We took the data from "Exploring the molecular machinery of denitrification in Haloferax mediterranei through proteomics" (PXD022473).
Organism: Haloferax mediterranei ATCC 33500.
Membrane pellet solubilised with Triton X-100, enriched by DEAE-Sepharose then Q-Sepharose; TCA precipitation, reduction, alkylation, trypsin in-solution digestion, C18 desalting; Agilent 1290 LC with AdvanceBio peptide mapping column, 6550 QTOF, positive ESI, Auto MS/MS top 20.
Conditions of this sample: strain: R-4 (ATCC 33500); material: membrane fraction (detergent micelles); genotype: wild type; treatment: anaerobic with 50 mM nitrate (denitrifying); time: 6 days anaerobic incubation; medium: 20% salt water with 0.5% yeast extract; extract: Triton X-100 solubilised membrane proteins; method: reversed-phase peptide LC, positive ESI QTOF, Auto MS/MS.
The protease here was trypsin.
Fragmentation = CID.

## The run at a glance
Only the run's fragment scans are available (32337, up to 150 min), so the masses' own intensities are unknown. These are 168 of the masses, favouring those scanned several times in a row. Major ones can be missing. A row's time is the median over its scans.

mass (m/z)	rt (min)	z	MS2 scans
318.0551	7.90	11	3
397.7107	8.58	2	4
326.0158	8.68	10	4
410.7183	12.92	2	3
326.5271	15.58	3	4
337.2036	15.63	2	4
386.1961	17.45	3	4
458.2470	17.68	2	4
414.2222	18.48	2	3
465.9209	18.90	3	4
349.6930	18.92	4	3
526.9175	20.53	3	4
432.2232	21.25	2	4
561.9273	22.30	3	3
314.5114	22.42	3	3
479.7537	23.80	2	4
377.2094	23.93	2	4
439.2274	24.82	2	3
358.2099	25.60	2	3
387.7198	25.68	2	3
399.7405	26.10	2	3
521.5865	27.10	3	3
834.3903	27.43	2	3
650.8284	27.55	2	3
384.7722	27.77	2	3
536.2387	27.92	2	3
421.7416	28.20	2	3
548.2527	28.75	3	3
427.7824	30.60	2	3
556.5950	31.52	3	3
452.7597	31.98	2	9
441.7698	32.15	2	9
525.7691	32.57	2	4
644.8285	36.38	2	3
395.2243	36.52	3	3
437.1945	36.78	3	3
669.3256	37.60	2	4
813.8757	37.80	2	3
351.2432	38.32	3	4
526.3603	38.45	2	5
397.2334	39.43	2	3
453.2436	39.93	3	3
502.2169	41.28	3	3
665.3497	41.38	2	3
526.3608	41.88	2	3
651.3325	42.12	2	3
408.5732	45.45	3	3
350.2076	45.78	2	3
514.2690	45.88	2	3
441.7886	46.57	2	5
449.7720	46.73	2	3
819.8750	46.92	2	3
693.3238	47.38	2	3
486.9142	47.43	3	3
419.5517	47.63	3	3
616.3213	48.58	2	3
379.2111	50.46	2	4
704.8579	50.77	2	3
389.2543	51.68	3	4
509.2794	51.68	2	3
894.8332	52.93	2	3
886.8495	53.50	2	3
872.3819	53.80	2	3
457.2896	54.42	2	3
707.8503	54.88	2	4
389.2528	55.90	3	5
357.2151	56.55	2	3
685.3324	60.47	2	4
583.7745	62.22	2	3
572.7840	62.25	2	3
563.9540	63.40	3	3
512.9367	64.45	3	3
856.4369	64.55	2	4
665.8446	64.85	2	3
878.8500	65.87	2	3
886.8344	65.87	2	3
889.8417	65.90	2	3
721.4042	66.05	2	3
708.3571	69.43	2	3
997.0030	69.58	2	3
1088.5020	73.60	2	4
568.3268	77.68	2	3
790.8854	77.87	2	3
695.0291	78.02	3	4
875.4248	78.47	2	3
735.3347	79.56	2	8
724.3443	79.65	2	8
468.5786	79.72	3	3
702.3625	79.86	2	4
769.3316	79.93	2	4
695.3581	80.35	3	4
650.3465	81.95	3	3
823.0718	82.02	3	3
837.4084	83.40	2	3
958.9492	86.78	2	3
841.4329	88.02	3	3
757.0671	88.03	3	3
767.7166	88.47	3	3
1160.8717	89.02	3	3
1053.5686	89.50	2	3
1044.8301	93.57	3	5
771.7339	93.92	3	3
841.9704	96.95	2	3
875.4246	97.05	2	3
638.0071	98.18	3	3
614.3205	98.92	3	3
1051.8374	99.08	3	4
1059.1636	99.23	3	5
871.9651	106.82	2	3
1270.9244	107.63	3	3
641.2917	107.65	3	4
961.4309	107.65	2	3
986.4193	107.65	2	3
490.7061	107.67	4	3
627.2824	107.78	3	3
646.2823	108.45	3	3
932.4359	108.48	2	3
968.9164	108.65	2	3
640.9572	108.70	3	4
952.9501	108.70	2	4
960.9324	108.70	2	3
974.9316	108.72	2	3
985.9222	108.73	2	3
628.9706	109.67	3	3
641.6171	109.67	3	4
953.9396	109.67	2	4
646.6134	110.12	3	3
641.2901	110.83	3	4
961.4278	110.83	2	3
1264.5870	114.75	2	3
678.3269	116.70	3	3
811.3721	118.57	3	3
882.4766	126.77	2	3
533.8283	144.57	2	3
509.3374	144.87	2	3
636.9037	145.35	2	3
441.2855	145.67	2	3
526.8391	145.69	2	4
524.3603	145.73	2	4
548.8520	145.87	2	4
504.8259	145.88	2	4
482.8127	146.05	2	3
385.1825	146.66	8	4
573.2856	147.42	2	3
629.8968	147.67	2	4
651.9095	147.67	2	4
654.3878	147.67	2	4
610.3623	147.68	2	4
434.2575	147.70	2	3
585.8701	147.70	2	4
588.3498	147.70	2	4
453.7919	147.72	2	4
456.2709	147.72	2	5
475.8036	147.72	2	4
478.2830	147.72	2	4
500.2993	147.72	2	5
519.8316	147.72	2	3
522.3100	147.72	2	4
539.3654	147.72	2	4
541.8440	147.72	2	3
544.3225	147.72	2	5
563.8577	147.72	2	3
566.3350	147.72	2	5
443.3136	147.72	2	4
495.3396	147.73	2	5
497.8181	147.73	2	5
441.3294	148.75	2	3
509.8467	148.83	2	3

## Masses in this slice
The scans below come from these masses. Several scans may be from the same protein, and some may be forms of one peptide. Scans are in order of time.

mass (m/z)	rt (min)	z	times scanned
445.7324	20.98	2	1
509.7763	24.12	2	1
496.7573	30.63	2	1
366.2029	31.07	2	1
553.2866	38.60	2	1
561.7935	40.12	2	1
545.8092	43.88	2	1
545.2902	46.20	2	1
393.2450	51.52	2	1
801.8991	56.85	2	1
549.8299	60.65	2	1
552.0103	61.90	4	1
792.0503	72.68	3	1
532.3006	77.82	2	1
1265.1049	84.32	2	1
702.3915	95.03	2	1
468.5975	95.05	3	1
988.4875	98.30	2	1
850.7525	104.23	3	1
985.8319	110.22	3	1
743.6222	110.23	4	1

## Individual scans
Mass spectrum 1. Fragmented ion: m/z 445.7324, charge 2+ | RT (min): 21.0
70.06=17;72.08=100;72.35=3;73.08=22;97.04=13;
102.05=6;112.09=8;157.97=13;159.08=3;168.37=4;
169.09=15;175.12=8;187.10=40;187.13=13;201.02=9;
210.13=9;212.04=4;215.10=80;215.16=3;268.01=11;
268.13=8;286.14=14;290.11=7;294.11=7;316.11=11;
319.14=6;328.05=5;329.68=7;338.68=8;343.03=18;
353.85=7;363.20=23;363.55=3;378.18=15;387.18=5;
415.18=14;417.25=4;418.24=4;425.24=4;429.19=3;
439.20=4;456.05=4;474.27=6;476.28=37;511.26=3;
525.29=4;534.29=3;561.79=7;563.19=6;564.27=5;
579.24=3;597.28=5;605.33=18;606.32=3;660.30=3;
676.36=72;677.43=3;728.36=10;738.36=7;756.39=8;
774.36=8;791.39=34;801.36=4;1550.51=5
Peak identities:
ion	m/z
y1	175.12
y3	363.20
y4	476.28
y5	605.33
y6	676.36
y6(2+)	338.68
y7	791.39
b2	215.10
b3	286.14
b4	415.18
y6-H2O(2+)	329.68
y7-NH3	774.36
b3-H2O	268.13
b6-H2O	597.28
a2	187.10
internal-DAE	316.11
immonium V	72.08
immonium E	102.05
immonium R-NH3	112.09
Proposed sequence: VDAELSTR
Certainty: near certain, 99%

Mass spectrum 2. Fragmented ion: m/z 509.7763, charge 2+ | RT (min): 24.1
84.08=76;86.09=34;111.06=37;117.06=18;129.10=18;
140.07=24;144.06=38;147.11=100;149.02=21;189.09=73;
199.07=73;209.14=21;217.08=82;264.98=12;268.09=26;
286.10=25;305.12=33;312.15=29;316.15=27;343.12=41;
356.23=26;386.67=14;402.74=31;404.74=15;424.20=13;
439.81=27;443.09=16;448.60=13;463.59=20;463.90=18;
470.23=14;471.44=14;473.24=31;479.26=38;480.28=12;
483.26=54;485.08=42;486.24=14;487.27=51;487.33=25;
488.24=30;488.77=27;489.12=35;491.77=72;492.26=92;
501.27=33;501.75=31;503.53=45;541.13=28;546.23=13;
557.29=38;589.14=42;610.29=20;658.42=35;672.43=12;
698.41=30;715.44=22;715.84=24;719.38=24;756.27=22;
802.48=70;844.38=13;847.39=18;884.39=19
Peak identities:
ion	m/z
y1	147.11
y4	487.33
y5	658.42
y6	715.44
y7	802.48
b2	217.08
y3-H2O	356.23
y6-NH3	698.41
b2-H2O	199.07
b3-H2O	286.10
b4-H2O	343.12
a2	189.09
p-NH3(2+)	501.27
immonium K-NH3	84.08
immonium L/I	86.09
Proposed sequence: DTSGK[+43.0058]IQVK
Certainty: very likely, 90%

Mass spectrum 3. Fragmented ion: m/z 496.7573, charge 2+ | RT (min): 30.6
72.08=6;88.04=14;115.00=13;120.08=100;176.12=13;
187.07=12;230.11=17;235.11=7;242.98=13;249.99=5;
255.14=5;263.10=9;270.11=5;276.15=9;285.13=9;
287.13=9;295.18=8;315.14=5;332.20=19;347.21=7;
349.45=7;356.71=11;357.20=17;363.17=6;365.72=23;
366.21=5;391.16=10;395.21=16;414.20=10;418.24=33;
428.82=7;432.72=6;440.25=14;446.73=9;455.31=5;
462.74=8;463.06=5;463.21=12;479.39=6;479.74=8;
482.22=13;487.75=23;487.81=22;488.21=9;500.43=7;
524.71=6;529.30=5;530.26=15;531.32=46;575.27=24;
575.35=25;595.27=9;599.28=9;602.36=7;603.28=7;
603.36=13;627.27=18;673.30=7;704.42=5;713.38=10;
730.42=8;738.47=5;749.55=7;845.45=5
Peak identities:
ion	m/z
y3	347.21
y4	418.24
y5	531.32
y6	602.36
y7	730.42
y7(2+)	365.72
y8	845.45
b2	263.10
b3	391.16
y7-NH3	713.38
y7-H2O(2+)	356.71
y7-NH3(2+)	357.20
a2	235.11
a3	363.17
immonium D	88.04
immonium F	120.08
Proposed sequence: FDQALATAR
Certainty: very likely, 90%

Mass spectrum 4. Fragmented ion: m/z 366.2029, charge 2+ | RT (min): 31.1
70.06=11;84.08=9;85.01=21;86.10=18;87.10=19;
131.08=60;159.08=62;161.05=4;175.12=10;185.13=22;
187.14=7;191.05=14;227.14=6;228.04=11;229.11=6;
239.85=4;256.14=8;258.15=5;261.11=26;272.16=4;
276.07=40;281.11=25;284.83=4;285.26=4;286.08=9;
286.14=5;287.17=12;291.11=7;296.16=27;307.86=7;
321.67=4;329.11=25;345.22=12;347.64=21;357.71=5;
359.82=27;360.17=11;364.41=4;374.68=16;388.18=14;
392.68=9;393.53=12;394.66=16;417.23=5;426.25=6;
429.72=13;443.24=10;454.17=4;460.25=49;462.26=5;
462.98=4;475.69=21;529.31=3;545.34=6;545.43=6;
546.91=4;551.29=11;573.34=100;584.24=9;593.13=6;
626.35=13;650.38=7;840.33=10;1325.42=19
Peak identities:
ion	m/z
y1	175.12
y3	345.22
y4	460.25
y5	573.34
b2	159.08
b3	272.16
y6-H2O	626.35
a2	131.08
internal-LDG	286.14
immonium L/I	86.10
Proposed sequence: SALDGLR
Certainty: likely, 75%

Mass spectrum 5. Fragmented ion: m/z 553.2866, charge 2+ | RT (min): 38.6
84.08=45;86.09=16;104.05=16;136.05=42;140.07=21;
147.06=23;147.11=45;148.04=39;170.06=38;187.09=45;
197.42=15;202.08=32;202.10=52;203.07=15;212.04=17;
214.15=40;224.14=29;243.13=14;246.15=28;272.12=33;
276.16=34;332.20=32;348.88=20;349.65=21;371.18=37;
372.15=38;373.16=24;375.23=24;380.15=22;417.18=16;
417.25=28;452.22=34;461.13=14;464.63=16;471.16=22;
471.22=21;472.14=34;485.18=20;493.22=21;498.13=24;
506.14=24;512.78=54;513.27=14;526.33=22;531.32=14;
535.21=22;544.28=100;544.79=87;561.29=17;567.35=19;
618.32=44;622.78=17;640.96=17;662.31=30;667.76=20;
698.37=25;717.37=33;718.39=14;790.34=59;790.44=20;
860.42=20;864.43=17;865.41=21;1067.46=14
Peak identities:
ion	m/z
y3	417.25
y5	561.29
y6	618.32
y8	864.43
b2-H2O	224.14
b3-H2O	371.18
b3-NH3	372.15
b4-NH3	471.22
a2	214.15
p-H2O(2+)	544.28
immonium L/I	86.09
immonium M	104.05
Proposed sequence: QLM[+15.9949]VGSGLER
Certainty: very likely, 90%

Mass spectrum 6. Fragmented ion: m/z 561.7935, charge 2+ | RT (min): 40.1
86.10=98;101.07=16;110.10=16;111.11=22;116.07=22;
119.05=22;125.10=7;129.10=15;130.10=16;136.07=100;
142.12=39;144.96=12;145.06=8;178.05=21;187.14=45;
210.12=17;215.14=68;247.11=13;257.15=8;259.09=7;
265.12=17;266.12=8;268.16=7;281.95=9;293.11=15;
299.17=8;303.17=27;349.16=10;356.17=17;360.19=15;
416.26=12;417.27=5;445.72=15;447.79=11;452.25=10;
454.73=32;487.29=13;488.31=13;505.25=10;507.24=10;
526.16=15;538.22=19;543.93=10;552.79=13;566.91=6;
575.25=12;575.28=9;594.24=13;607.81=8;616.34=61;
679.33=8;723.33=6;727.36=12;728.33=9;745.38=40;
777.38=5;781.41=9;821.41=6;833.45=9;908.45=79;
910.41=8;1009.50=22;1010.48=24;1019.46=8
Peak identities:
ion	m/z
y2	303.17
y3	416.26
y4	487.29
y5	616.34
y6	745.38
y7	908.45
y7(2+)	454.73
y8	1009.50
y8(2+)	505.25
b2	215.14
b4	507.24
y6-H2O	727.36
y7-H2O(2+)	445.72
b3-H2O	360.19
a2	187.14
p-H2O(2+)	552.79
internal-EE	259.09
internal-TY	265.12
internal-YE	293.11
immonium L/I	86.10
immonium Y	136.07
Proposed sequence: LTYEEAIQR
Certainty: near certain, 99%

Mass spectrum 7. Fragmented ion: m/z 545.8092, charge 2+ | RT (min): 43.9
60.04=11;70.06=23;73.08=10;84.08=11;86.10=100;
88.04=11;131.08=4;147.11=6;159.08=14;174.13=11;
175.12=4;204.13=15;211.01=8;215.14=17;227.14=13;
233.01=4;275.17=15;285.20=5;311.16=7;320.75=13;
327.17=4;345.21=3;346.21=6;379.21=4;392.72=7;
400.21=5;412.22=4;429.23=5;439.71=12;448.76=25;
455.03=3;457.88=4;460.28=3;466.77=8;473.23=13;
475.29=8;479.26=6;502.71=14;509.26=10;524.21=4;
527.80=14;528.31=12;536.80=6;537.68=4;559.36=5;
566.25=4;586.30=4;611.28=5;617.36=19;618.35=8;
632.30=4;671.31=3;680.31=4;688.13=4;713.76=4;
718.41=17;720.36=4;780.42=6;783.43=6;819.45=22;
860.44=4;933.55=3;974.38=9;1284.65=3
Peak identities:
ion	m/z
y2	204.13
y3	275.17
y5	475.29
y7	617.36
y8	718.41
y9	819.45
y10(2+)	466.77
b2	159.08
y6-H2O	528.31
a2	131.08
p-H2O(2+)	536.80
immonium L/I	86.10
Proposed sequence: SAITTAASIAGK
Certainty: near certain, 99%

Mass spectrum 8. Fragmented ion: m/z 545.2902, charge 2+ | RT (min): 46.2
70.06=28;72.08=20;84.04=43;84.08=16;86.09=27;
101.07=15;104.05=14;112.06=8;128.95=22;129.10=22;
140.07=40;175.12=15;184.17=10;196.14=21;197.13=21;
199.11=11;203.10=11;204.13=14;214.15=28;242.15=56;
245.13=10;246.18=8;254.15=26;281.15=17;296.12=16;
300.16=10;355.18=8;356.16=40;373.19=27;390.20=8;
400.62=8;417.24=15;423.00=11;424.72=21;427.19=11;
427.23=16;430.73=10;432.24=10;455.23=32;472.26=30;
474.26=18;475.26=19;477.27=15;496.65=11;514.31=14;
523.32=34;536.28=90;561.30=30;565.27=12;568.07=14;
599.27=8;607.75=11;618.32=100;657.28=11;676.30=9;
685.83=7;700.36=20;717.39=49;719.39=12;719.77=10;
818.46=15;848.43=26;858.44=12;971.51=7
Compared with scan 5, this peptide measures about 15.99 Da lighter. The peaks in common include that scan's y3, y5 and y6. Moved by the same mass: scan 5's y8 to 848.43.
Peak identities:
ion	m/z
y1	175.12
y3	417.24
y4	474.26
y5	561.30
y5(2+)	281.15
y6	618.32
y7	717.39
y8	848.43
y8(2+)	424.72
b2	242.15
b3	373.19
b4	472.26
y7-NH3	700.36
b3-H2O	355.18
b3-NH3	356.16
b4-NH3	455.23
a1	101.07
a2	214.15
p-H2O(2+)	536.28
internal-GLE	300.16
immonium V	72.08
immonium E-H2O	84.04
immonium L/I	86.09
immonium M	104.05
Proposed sequence: QLMVGSGLER
Certainty: near certain, 99%

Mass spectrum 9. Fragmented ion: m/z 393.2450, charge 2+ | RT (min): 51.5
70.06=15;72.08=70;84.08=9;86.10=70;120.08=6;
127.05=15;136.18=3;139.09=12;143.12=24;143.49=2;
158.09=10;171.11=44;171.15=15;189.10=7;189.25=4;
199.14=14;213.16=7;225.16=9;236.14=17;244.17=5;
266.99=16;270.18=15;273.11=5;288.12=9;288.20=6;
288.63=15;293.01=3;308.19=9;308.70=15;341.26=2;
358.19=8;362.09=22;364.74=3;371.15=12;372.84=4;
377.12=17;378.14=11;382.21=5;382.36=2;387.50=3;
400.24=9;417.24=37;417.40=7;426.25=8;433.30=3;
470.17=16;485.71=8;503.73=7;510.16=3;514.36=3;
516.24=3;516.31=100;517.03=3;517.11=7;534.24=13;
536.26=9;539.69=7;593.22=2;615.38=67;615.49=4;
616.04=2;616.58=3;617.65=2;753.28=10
Peak identities:
ion	m/z
y2	288.20
y3	417.24
y4	516.31
y5	615.38
y5(2+)	308.19
y6(2+)	364.74
b2	171.11
b3	270.18
y1-NH3	158.09
a2	143.12
internal-VV-CO	171.15
internal-VV	199.14
internal-LV	213.16
immonium V	72.08
immonium L/I	86.10
Proposed sequence: GLVVELR
Certainty: very likely, 90%

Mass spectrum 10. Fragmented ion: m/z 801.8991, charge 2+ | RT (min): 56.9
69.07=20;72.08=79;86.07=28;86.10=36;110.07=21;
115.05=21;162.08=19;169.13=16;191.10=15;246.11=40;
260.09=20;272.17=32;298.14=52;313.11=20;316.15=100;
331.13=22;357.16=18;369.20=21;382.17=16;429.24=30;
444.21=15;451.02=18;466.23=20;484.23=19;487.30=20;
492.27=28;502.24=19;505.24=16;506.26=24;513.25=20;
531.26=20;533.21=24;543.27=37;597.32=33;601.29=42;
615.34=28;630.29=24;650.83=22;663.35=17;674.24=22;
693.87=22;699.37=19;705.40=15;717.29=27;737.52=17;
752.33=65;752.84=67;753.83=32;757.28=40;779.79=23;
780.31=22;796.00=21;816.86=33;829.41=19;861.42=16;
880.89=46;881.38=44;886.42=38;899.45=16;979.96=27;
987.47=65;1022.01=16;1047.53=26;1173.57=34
Peak identities:
ion	m/z
y5	601.29
y8	886.42
y9	987.47
y11	1173.57
b3	316.15
b4	429.24
b6	615.34
b3-H2O	298.14
b6-H2O	597.32
immonium V	72.08
immonium L/I	86.10
Proposed sequence: ESVISVTGEVAEEPR at M+1
Certainty: very likely, 90%

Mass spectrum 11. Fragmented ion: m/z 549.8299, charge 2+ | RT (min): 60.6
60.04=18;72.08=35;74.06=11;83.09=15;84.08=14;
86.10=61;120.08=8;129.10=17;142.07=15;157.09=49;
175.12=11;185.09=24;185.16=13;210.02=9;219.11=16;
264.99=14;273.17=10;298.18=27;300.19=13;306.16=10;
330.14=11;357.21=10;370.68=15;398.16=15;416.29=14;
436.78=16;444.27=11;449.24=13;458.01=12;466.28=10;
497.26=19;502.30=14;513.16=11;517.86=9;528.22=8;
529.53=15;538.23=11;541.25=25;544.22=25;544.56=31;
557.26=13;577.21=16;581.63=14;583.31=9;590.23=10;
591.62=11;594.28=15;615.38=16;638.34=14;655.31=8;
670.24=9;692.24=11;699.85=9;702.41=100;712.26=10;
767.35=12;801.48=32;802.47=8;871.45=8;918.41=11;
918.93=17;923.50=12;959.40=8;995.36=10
Peak identities:
ion	m/z
y4	502.30
y5	615.38
y6	702.41
y7	801.48
b2	185.09
b3	298.18
y1-H2O	129.10
a2	157.09
immonium V	72.08
immonium K-NH3	84.08
immonium L/I	86.10
Proposed sequence: SPLVSIQNLK
Certainty: near certain, 99%

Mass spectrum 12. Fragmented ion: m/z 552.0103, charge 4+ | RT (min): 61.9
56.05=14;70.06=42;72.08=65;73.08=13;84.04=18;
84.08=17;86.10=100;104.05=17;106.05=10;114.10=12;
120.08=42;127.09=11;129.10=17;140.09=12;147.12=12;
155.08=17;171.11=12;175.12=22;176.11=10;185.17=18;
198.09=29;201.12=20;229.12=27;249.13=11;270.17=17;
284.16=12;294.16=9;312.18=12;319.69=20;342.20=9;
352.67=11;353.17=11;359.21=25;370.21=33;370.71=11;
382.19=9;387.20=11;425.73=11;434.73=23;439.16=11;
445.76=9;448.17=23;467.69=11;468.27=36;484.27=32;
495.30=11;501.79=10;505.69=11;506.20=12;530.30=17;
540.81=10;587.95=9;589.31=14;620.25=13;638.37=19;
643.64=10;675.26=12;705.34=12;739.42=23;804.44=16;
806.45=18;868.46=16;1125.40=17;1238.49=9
Peak identities:
ion	m/z
y1	175.12
y2	312.18
y4	468.27
y6	638.37
y6(2+)	319.69
y7	739.42
y7(2+)	370.21
y8	868.46
y8(2+)	434.73
y9(2+)	484.27
y10(2+)	540.81
y17(3+)	643.64
b7(2+)	448.17
b8(2+)	505.69
b9	1125.40
b10	1238.49
y8-H2O(2+)	425.73
y11-H2O(2+)	589.31
b3-H2O	387.20
a2	249.13
internal-DL-CO	201.12
internal-DL	229.12
internal-GVH	294.16
immonium V	72.08
immonium E-H2O	84.04
immonium K-NH3	84.08
immonium L/I	86.10
immonium M	104.05
immonium F	120.08
Proposed sequence: FEKDEMDDDLVETGLGVHR
Certainty: near certain, 99%

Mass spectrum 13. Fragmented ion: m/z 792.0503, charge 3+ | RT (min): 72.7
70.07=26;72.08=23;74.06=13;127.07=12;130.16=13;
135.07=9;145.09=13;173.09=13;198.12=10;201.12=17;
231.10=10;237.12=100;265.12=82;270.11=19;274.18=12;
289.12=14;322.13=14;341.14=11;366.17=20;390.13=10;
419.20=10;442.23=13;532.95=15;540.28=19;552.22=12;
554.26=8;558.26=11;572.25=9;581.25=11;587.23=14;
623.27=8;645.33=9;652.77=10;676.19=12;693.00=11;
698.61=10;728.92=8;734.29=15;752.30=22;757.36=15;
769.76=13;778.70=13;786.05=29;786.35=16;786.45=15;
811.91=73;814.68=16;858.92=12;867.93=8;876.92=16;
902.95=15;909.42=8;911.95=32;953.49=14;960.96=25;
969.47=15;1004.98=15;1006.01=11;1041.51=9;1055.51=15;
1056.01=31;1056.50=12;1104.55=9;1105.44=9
Peak identities:
ion	m/z
y2	274.18
y4	540.28
y8	953.49
y15(2+)	811.91
y17(2+)	911.95
y18(2+)	969.47
y19(2+)	1004.98
y20(2+)	1055.51
b2	265.12
b5	552.22
b6	623.27
b7	752.30
y16-NH3(2+)	867.93
y17-H2O(2+)	902.95
y18-NH3(2+)	960.96
b4-H2O	419.20
b7-H2O	734.29
a1	74.06
a2	237.12
p-H2O(3+)	786.05
p-NH3(3+)	786.35
internal-PGD	270.11
internal-VHE	366.17
immonium P	70.07
immonium V	72.08
y20(2+) 13C	1056.01
Proposed sequence: TYTADAEPGDTVTVAGWVHEVR
Certainty: very likely, 90%

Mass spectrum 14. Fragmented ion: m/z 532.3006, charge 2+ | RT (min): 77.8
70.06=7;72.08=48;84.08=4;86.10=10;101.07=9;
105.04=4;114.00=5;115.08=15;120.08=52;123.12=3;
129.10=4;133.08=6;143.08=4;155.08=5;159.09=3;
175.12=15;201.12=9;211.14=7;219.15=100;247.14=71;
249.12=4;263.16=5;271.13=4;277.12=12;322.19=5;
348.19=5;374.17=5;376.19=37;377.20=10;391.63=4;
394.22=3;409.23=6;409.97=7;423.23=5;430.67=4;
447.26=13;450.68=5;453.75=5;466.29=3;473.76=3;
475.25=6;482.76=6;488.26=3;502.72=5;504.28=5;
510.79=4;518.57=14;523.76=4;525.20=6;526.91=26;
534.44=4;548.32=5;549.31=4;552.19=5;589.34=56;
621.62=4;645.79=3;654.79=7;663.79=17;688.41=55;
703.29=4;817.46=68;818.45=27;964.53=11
Peak identities:
ion	m/z
y1	175.12
y2	322.19
y5	589.34
y6	688.41
y7	817.46
y7(2+)	409.23
y8	964.53
y8(2+)	482.76
b2	247.14
b3	376.19
b4	475.25
y8-H2O(2+)	473.76
a2	219.15
a3	348.19
a4	447.26
internal-GP	155.08
internal-PI	211.14
internal-FE-CO	249.12
internal-FE	277.12
immonium P	70.06
immonium V	72.08
immonium L/I	86.10
immonium F	120.08
Proposed sequence: VFEVGPIFR
Certainty: near certain, 99%

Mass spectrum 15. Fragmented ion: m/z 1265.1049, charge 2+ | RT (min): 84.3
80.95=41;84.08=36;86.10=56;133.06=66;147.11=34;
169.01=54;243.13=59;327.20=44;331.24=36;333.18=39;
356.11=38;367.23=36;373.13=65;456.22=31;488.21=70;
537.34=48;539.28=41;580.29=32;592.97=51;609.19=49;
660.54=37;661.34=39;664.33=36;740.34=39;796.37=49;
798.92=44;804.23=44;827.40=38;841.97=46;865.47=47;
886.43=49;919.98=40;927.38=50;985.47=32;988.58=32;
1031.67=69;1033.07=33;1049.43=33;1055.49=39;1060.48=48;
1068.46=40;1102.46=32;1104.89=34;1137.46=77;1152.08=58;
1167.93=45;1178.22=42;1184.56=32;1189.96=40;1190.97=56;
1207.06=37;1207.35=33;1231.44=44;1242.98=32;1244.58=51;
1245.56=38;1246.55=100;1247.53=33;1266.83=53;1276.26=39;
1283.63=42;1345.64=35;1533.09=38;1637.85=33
Peak identities:
ion	m/z
y1	147.11
y3	333.18
y10	1060.48
y11	1246.55
y12	1345.64
b11	1184.56
b12	1283.63
b8-H2O	796.37
immonium L/I	86.10
Proposed sequence: INATGELDEQLVWGDDLPTEGEK
Certainty: toss-up, 60%

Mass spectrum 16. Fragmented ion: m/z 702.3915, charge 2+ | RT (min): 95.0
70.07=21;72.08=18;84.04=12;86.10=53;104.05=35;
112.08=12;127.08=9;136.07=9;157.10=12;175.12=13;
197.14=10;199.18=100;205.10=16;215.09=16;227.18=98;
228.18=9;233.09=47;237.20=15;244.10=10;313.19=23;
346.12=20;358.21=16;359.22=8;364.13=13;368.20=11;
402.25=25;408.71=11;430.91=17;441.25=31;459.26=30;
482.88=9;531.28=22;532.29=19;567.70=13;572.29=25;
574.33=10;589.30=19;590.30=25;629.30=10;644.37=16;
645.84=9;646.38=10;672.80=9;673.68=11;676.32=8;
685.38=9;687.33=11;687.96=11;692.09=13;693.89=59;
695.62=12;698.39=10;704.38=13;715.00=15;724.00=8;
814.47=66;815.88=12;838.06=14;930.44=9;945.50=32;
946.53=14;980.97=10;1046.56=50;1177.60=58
Peak identities:
ion	m/z
y1	175.12
y3	402.25
y4	531.28
y5	644.37
y7	814.47
y8	945.50
y9	1046.56
y10	1177.60
y10(2+)	589.30
y11(2+)	645.84
b2	227.18
b3	358.21
b4	459.26
b5	590.30
b4-H2O	441.25
b5-H2O	572.29
b6-H2O	685.38
a2	199.18
p-NH3(2+)	693.89
internal-MT-CO	205.10
internal-MT-H2O	215.09
internal-MT	233.09
internal-MTM	364.13
immonium L/I	86.10
immonium M	104.05
Proposed sequence: LIMTMLGLENIR
Certainty: near certain, 99%

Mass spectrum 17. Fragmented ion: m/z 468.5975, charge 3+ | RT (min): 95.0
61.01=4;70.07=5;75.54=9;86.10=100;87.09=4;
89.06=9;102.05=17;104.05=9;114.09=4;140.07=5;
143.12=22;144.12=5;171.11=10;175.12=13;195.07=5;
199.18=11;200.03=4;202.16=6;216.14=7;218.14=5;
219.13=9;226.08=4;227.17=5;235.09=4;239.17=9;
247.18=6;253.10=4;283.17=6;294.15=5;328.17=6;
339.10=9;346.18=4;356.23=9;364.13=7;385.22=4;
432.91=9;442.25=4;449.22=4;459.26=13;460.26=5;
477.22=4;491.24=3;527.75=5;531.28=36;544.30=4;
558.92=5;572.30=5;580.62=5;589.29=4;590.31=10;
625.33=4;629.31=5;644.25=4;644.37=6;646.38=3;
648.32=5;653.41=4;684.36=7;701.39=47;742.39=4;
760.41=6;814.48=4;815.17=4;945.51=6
The same neutral mass as scan 16, at another charge and at about the same time. The peaks in common include that scan's b4, b5, y1, y4, y5, y7, y8 and y10(2+).
Peak identities:
ion	m/z
y1	175.12
y4	531.28
y5	644.37
y6	701.39
y7	814.48
y8	945.51
y10(2+)	589.29
b2	227.17
b4	459.26
b5	590.31
b7	760.41
y3-NH3	385.22
y6-NH3	684.36
b5-H2O	572.30
b7-H2O	742.39
a2	199.18
internal-LG-CO	143.12
internal-LG	171.11
internal-IMTM	477.22
immonium L/I	86.10
immonium E	102.05
immonium M	104.05
Proposed sequence: LIMTMLGLENIR
Certainty: near certain, 99%

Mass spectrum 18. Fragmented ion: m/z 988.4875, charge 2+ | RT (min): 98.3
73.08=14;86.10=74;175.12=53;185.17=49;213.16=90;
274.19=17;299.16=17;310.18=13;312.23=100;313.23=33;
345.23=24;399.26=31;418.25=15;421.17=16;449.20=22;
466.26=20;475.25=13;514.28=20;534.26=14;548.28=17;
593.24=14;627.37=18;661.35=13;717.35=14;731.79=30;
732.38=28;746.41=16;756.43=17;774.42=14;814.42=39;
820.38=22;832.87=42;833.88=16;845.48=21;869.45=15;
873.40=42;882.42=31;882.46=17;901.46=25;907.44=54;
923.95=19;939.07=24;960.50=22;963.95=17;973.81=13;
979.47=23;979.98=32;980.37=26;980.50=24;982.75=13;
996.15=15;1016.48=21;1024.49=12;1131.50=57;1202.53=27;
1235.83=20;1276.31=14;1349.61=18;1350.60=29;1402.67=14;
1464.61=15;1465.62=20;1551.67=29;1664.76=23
Peak identities:
ion	m/z
y1	175.12
y2	274.19
y3	345.23
y7	814.42
y8	901.46
y9	1016.48
y10	1131.50
y11	1202.53
y12	1349.61
y13	1464.61
y14	1551.67
y15	1664.76
y15(2+)	832.87
y16(2+)	882.42
b2	213.16
b3	312.23
b6	627.37
b8	845.48
b9	960.50
y16-H2O(2+)	873.40
b7-H2O	756.43
a2	185.17
p-H2O(2+)	979.47
p-NH3(2+)	979.98
internal-VVLS	399.26
internal-SDFA	421.17
immonium L/I	86.10
y13 13C	1465.62
Proposed sequence: IVVLSDFADDSPWADAVR
Certainty: near certain, 99%

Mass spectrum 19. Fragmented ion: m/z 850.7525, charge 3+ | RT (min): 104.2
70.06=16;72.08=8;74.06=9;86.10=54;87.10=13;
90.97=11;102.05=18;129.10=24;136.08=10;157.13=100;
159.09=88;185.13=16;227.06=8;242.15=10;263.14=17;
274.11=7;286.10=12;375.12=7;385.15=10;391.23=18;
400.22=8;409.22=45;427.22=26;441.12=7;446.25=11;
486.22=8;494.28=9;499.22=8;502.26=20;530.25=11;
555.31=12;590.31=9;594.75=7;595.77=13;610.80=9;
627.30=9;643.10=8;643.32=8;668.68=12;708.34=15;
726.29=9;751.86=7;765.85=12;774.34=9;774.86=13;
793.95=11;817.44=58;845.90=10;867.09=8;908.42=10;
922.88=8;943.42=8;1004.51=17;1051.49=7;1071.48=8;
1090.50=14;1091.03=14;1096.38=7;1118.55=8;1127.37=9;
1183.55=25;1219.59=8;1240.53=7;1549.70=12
Peak identities:
ion	m/z
y2	263.14
y3	391.23
y7	817.44
y7(2+)	409.22
y8(2+)	502.26
y9	1118.55
y10	1219.59
y18(2+)	1090.50
y20(2+)	1183.55
b2	185.13
b3	242.15
b5	486.22
b9	908.42
b10	1071.48
b14(2+)	774.34
y7-H2O(2+)	400.22
a2	157.13
internal-PSEI	427.22
internal-PSEIK	555.31
immonium P	70.06
immonium V	72.08
immonium T	74.06
immonium L/I	86.10
immonium E	102.05
immonium Y	136.08
immonium W	159.09
immonium L/I 13C	87.10
Proposed sequence: ALGEDVGEHYFITDWPSEIKPF
Certainty: very likely, 90%

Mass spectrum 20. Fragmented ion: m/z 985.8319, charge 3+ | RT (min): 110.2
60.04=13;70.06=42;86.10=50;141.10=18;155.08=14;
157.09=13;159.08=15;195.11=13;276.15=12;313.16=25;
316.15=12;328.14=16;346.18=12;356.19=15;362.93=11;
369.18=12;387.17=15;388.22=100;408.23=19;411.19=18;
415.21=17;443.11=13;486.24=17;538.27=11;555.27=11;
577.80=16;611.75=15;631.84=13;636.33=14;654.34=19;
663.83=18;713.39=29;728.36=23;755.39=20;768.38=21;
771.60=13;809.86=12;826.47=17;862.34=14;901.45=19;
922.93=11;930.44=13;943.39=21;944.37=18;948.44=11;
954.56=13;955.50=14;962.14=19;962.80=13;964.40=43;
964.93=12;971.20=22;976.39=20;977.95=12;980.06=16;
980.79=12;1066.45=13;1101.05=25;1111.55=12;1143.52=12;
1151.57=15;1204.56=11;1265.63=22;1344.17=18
Peak identities:
ion	m/z
y4	388.22
y7	713.39
y8	826.47
y11(2+)	577.80
y21(2+)	1101.05
y22(2+)	1151.57
y24(2+)	1265.63
b7	654.34
b8	755.39
b5-H2O	408.23
b7-H2O	636.33
a2	141.10
immonium P	70.06
immonium L/I	86.10
Proposed sequence: APTGVEVTPESLDVIAEAEAQLPLDPSGK, carrying a sodium ion in place of a proton (+21.982 Da) at an undetermined site
Certainty: toss-up, 40%

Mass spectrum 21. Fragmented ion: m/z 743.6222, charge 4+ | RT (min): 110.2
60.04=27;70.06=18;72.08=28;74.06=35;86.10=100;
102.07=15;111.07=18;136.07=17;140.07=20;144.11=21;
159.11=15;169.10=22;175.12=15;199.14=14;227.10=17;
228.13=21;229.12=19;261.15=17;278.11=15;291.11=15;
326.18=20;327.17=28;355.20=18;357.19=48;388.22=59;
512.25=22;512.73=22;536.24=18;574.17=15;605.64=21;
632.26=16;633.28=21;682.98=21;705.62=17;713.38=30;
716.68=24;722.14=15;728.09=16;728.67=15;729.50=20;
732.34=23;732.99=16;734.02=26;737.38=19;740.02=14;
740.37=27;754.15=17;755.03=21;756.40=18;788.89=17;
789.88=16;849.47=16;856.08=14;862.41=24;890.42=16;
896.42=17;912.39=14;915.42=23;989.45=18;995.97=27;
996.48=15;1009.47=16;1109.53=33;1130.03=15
Peak identities:
ion	m/z
y1(2+)	74.06
y4	388.22
y7	713.38
y7(2+)	357.19
y14(2+)	732.34
y15(2+)	788.89
y19(2+)	995.97
b2	169.10
b4	327.17
b8-H2O	737.38
immonium S	60.04
immonium P	70.06
immonium V	72.08
immonium L/I	86.10
Proposed sequence: APTGVEVTPESLDVIAEAEAQLPLDPSGK with a calcium ion in place of two protons (+37.947 Da) (unlocalised)
Certainty: toss-up, 40%

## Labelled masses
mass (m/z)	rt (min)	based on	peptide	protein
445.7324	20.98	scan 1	VDAELSTR	aspS
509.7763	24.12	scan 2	DTSGK[+43.0058]IQVK	aspS
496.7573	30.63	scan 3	FDQALATAR	Membrane protein (I3R422)
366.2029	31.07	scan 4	SALDGLR (uncertain)	Membrane protein (I3R422), if the peptide is right
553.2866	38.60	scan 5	QLM[+15.9949]VGSGLER	aspS
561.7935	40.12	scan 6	LTYEEAIQR	aspS
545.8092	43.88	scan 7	SAITTAASIAGK	Membrane protein (I3R422)
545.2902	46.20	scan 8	QLMVGSGLER	aspS
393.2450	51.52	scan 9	GLVVELR	Membrane protein (I3R422)
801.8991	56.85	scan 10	ESVISVTGEVAEEPR at M+1	aspS
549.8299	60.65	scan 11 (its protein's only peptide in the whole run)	SPLVSIQNLK	appF (rests on one peptide)
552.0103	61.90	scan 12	FEKDEMDDDLVETGLGVHR	aspS
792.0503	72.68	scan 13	TYTADAEPGDTVTVAGWVHEVR	aspS
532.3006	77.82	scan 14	VFEVGPIFR	aspS
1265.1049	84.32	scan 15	INATGELDEQLVWGDDLPTEGEK (uncertain)	aspS, if the peptide is right
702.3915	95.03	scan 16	LIMTMLGLENIR	aspS
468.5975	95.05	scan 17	LIMTMLGLENIR	aspS
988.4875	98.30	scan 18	IVVLSDFADDSPWADAVR	Membrane protein (I3R422)
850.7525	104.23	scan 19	ALGEDVGEHYFITDWPSEIKPF	aspS
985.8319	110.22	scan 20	APTGVEVTPESLDVIAEAEAQLPLDPSGK with a sodium ion in place of a proton (+21.982 Da) (unlocalised) (only a guess)	aspS, if the peptide is right
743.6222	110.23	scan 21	APTGVEVTPESLDVIAEAEAQLPLDPSGK plus a calcium ion in place of two protons (+37.947 Da), site not determined (only a guess)	aspS, if the peptide is right

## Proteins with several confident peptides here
- Scans 1, 2, 5, 6, 8, 10, 12, 13, 14, 16, 17 and 19: 10 peptides of Aspartate--tRNA(Asp/Asn) ligase (aspS, I3R2A4). These scans cover residues 5-26, 38-80, 110-117, 193-211, 281-289, 313-334 and 409-420 of its 434 residues. Scans 15, 20 and 21 may belong here too.
- Scans 3, 7, 9 and 18: 4 peptides of Membrane protein (HFX_1269, I3R422). These scans cover residues 115-123, 169-180, 184-201 and 207-213 of its 598 residues. Scan 4 may belong here too.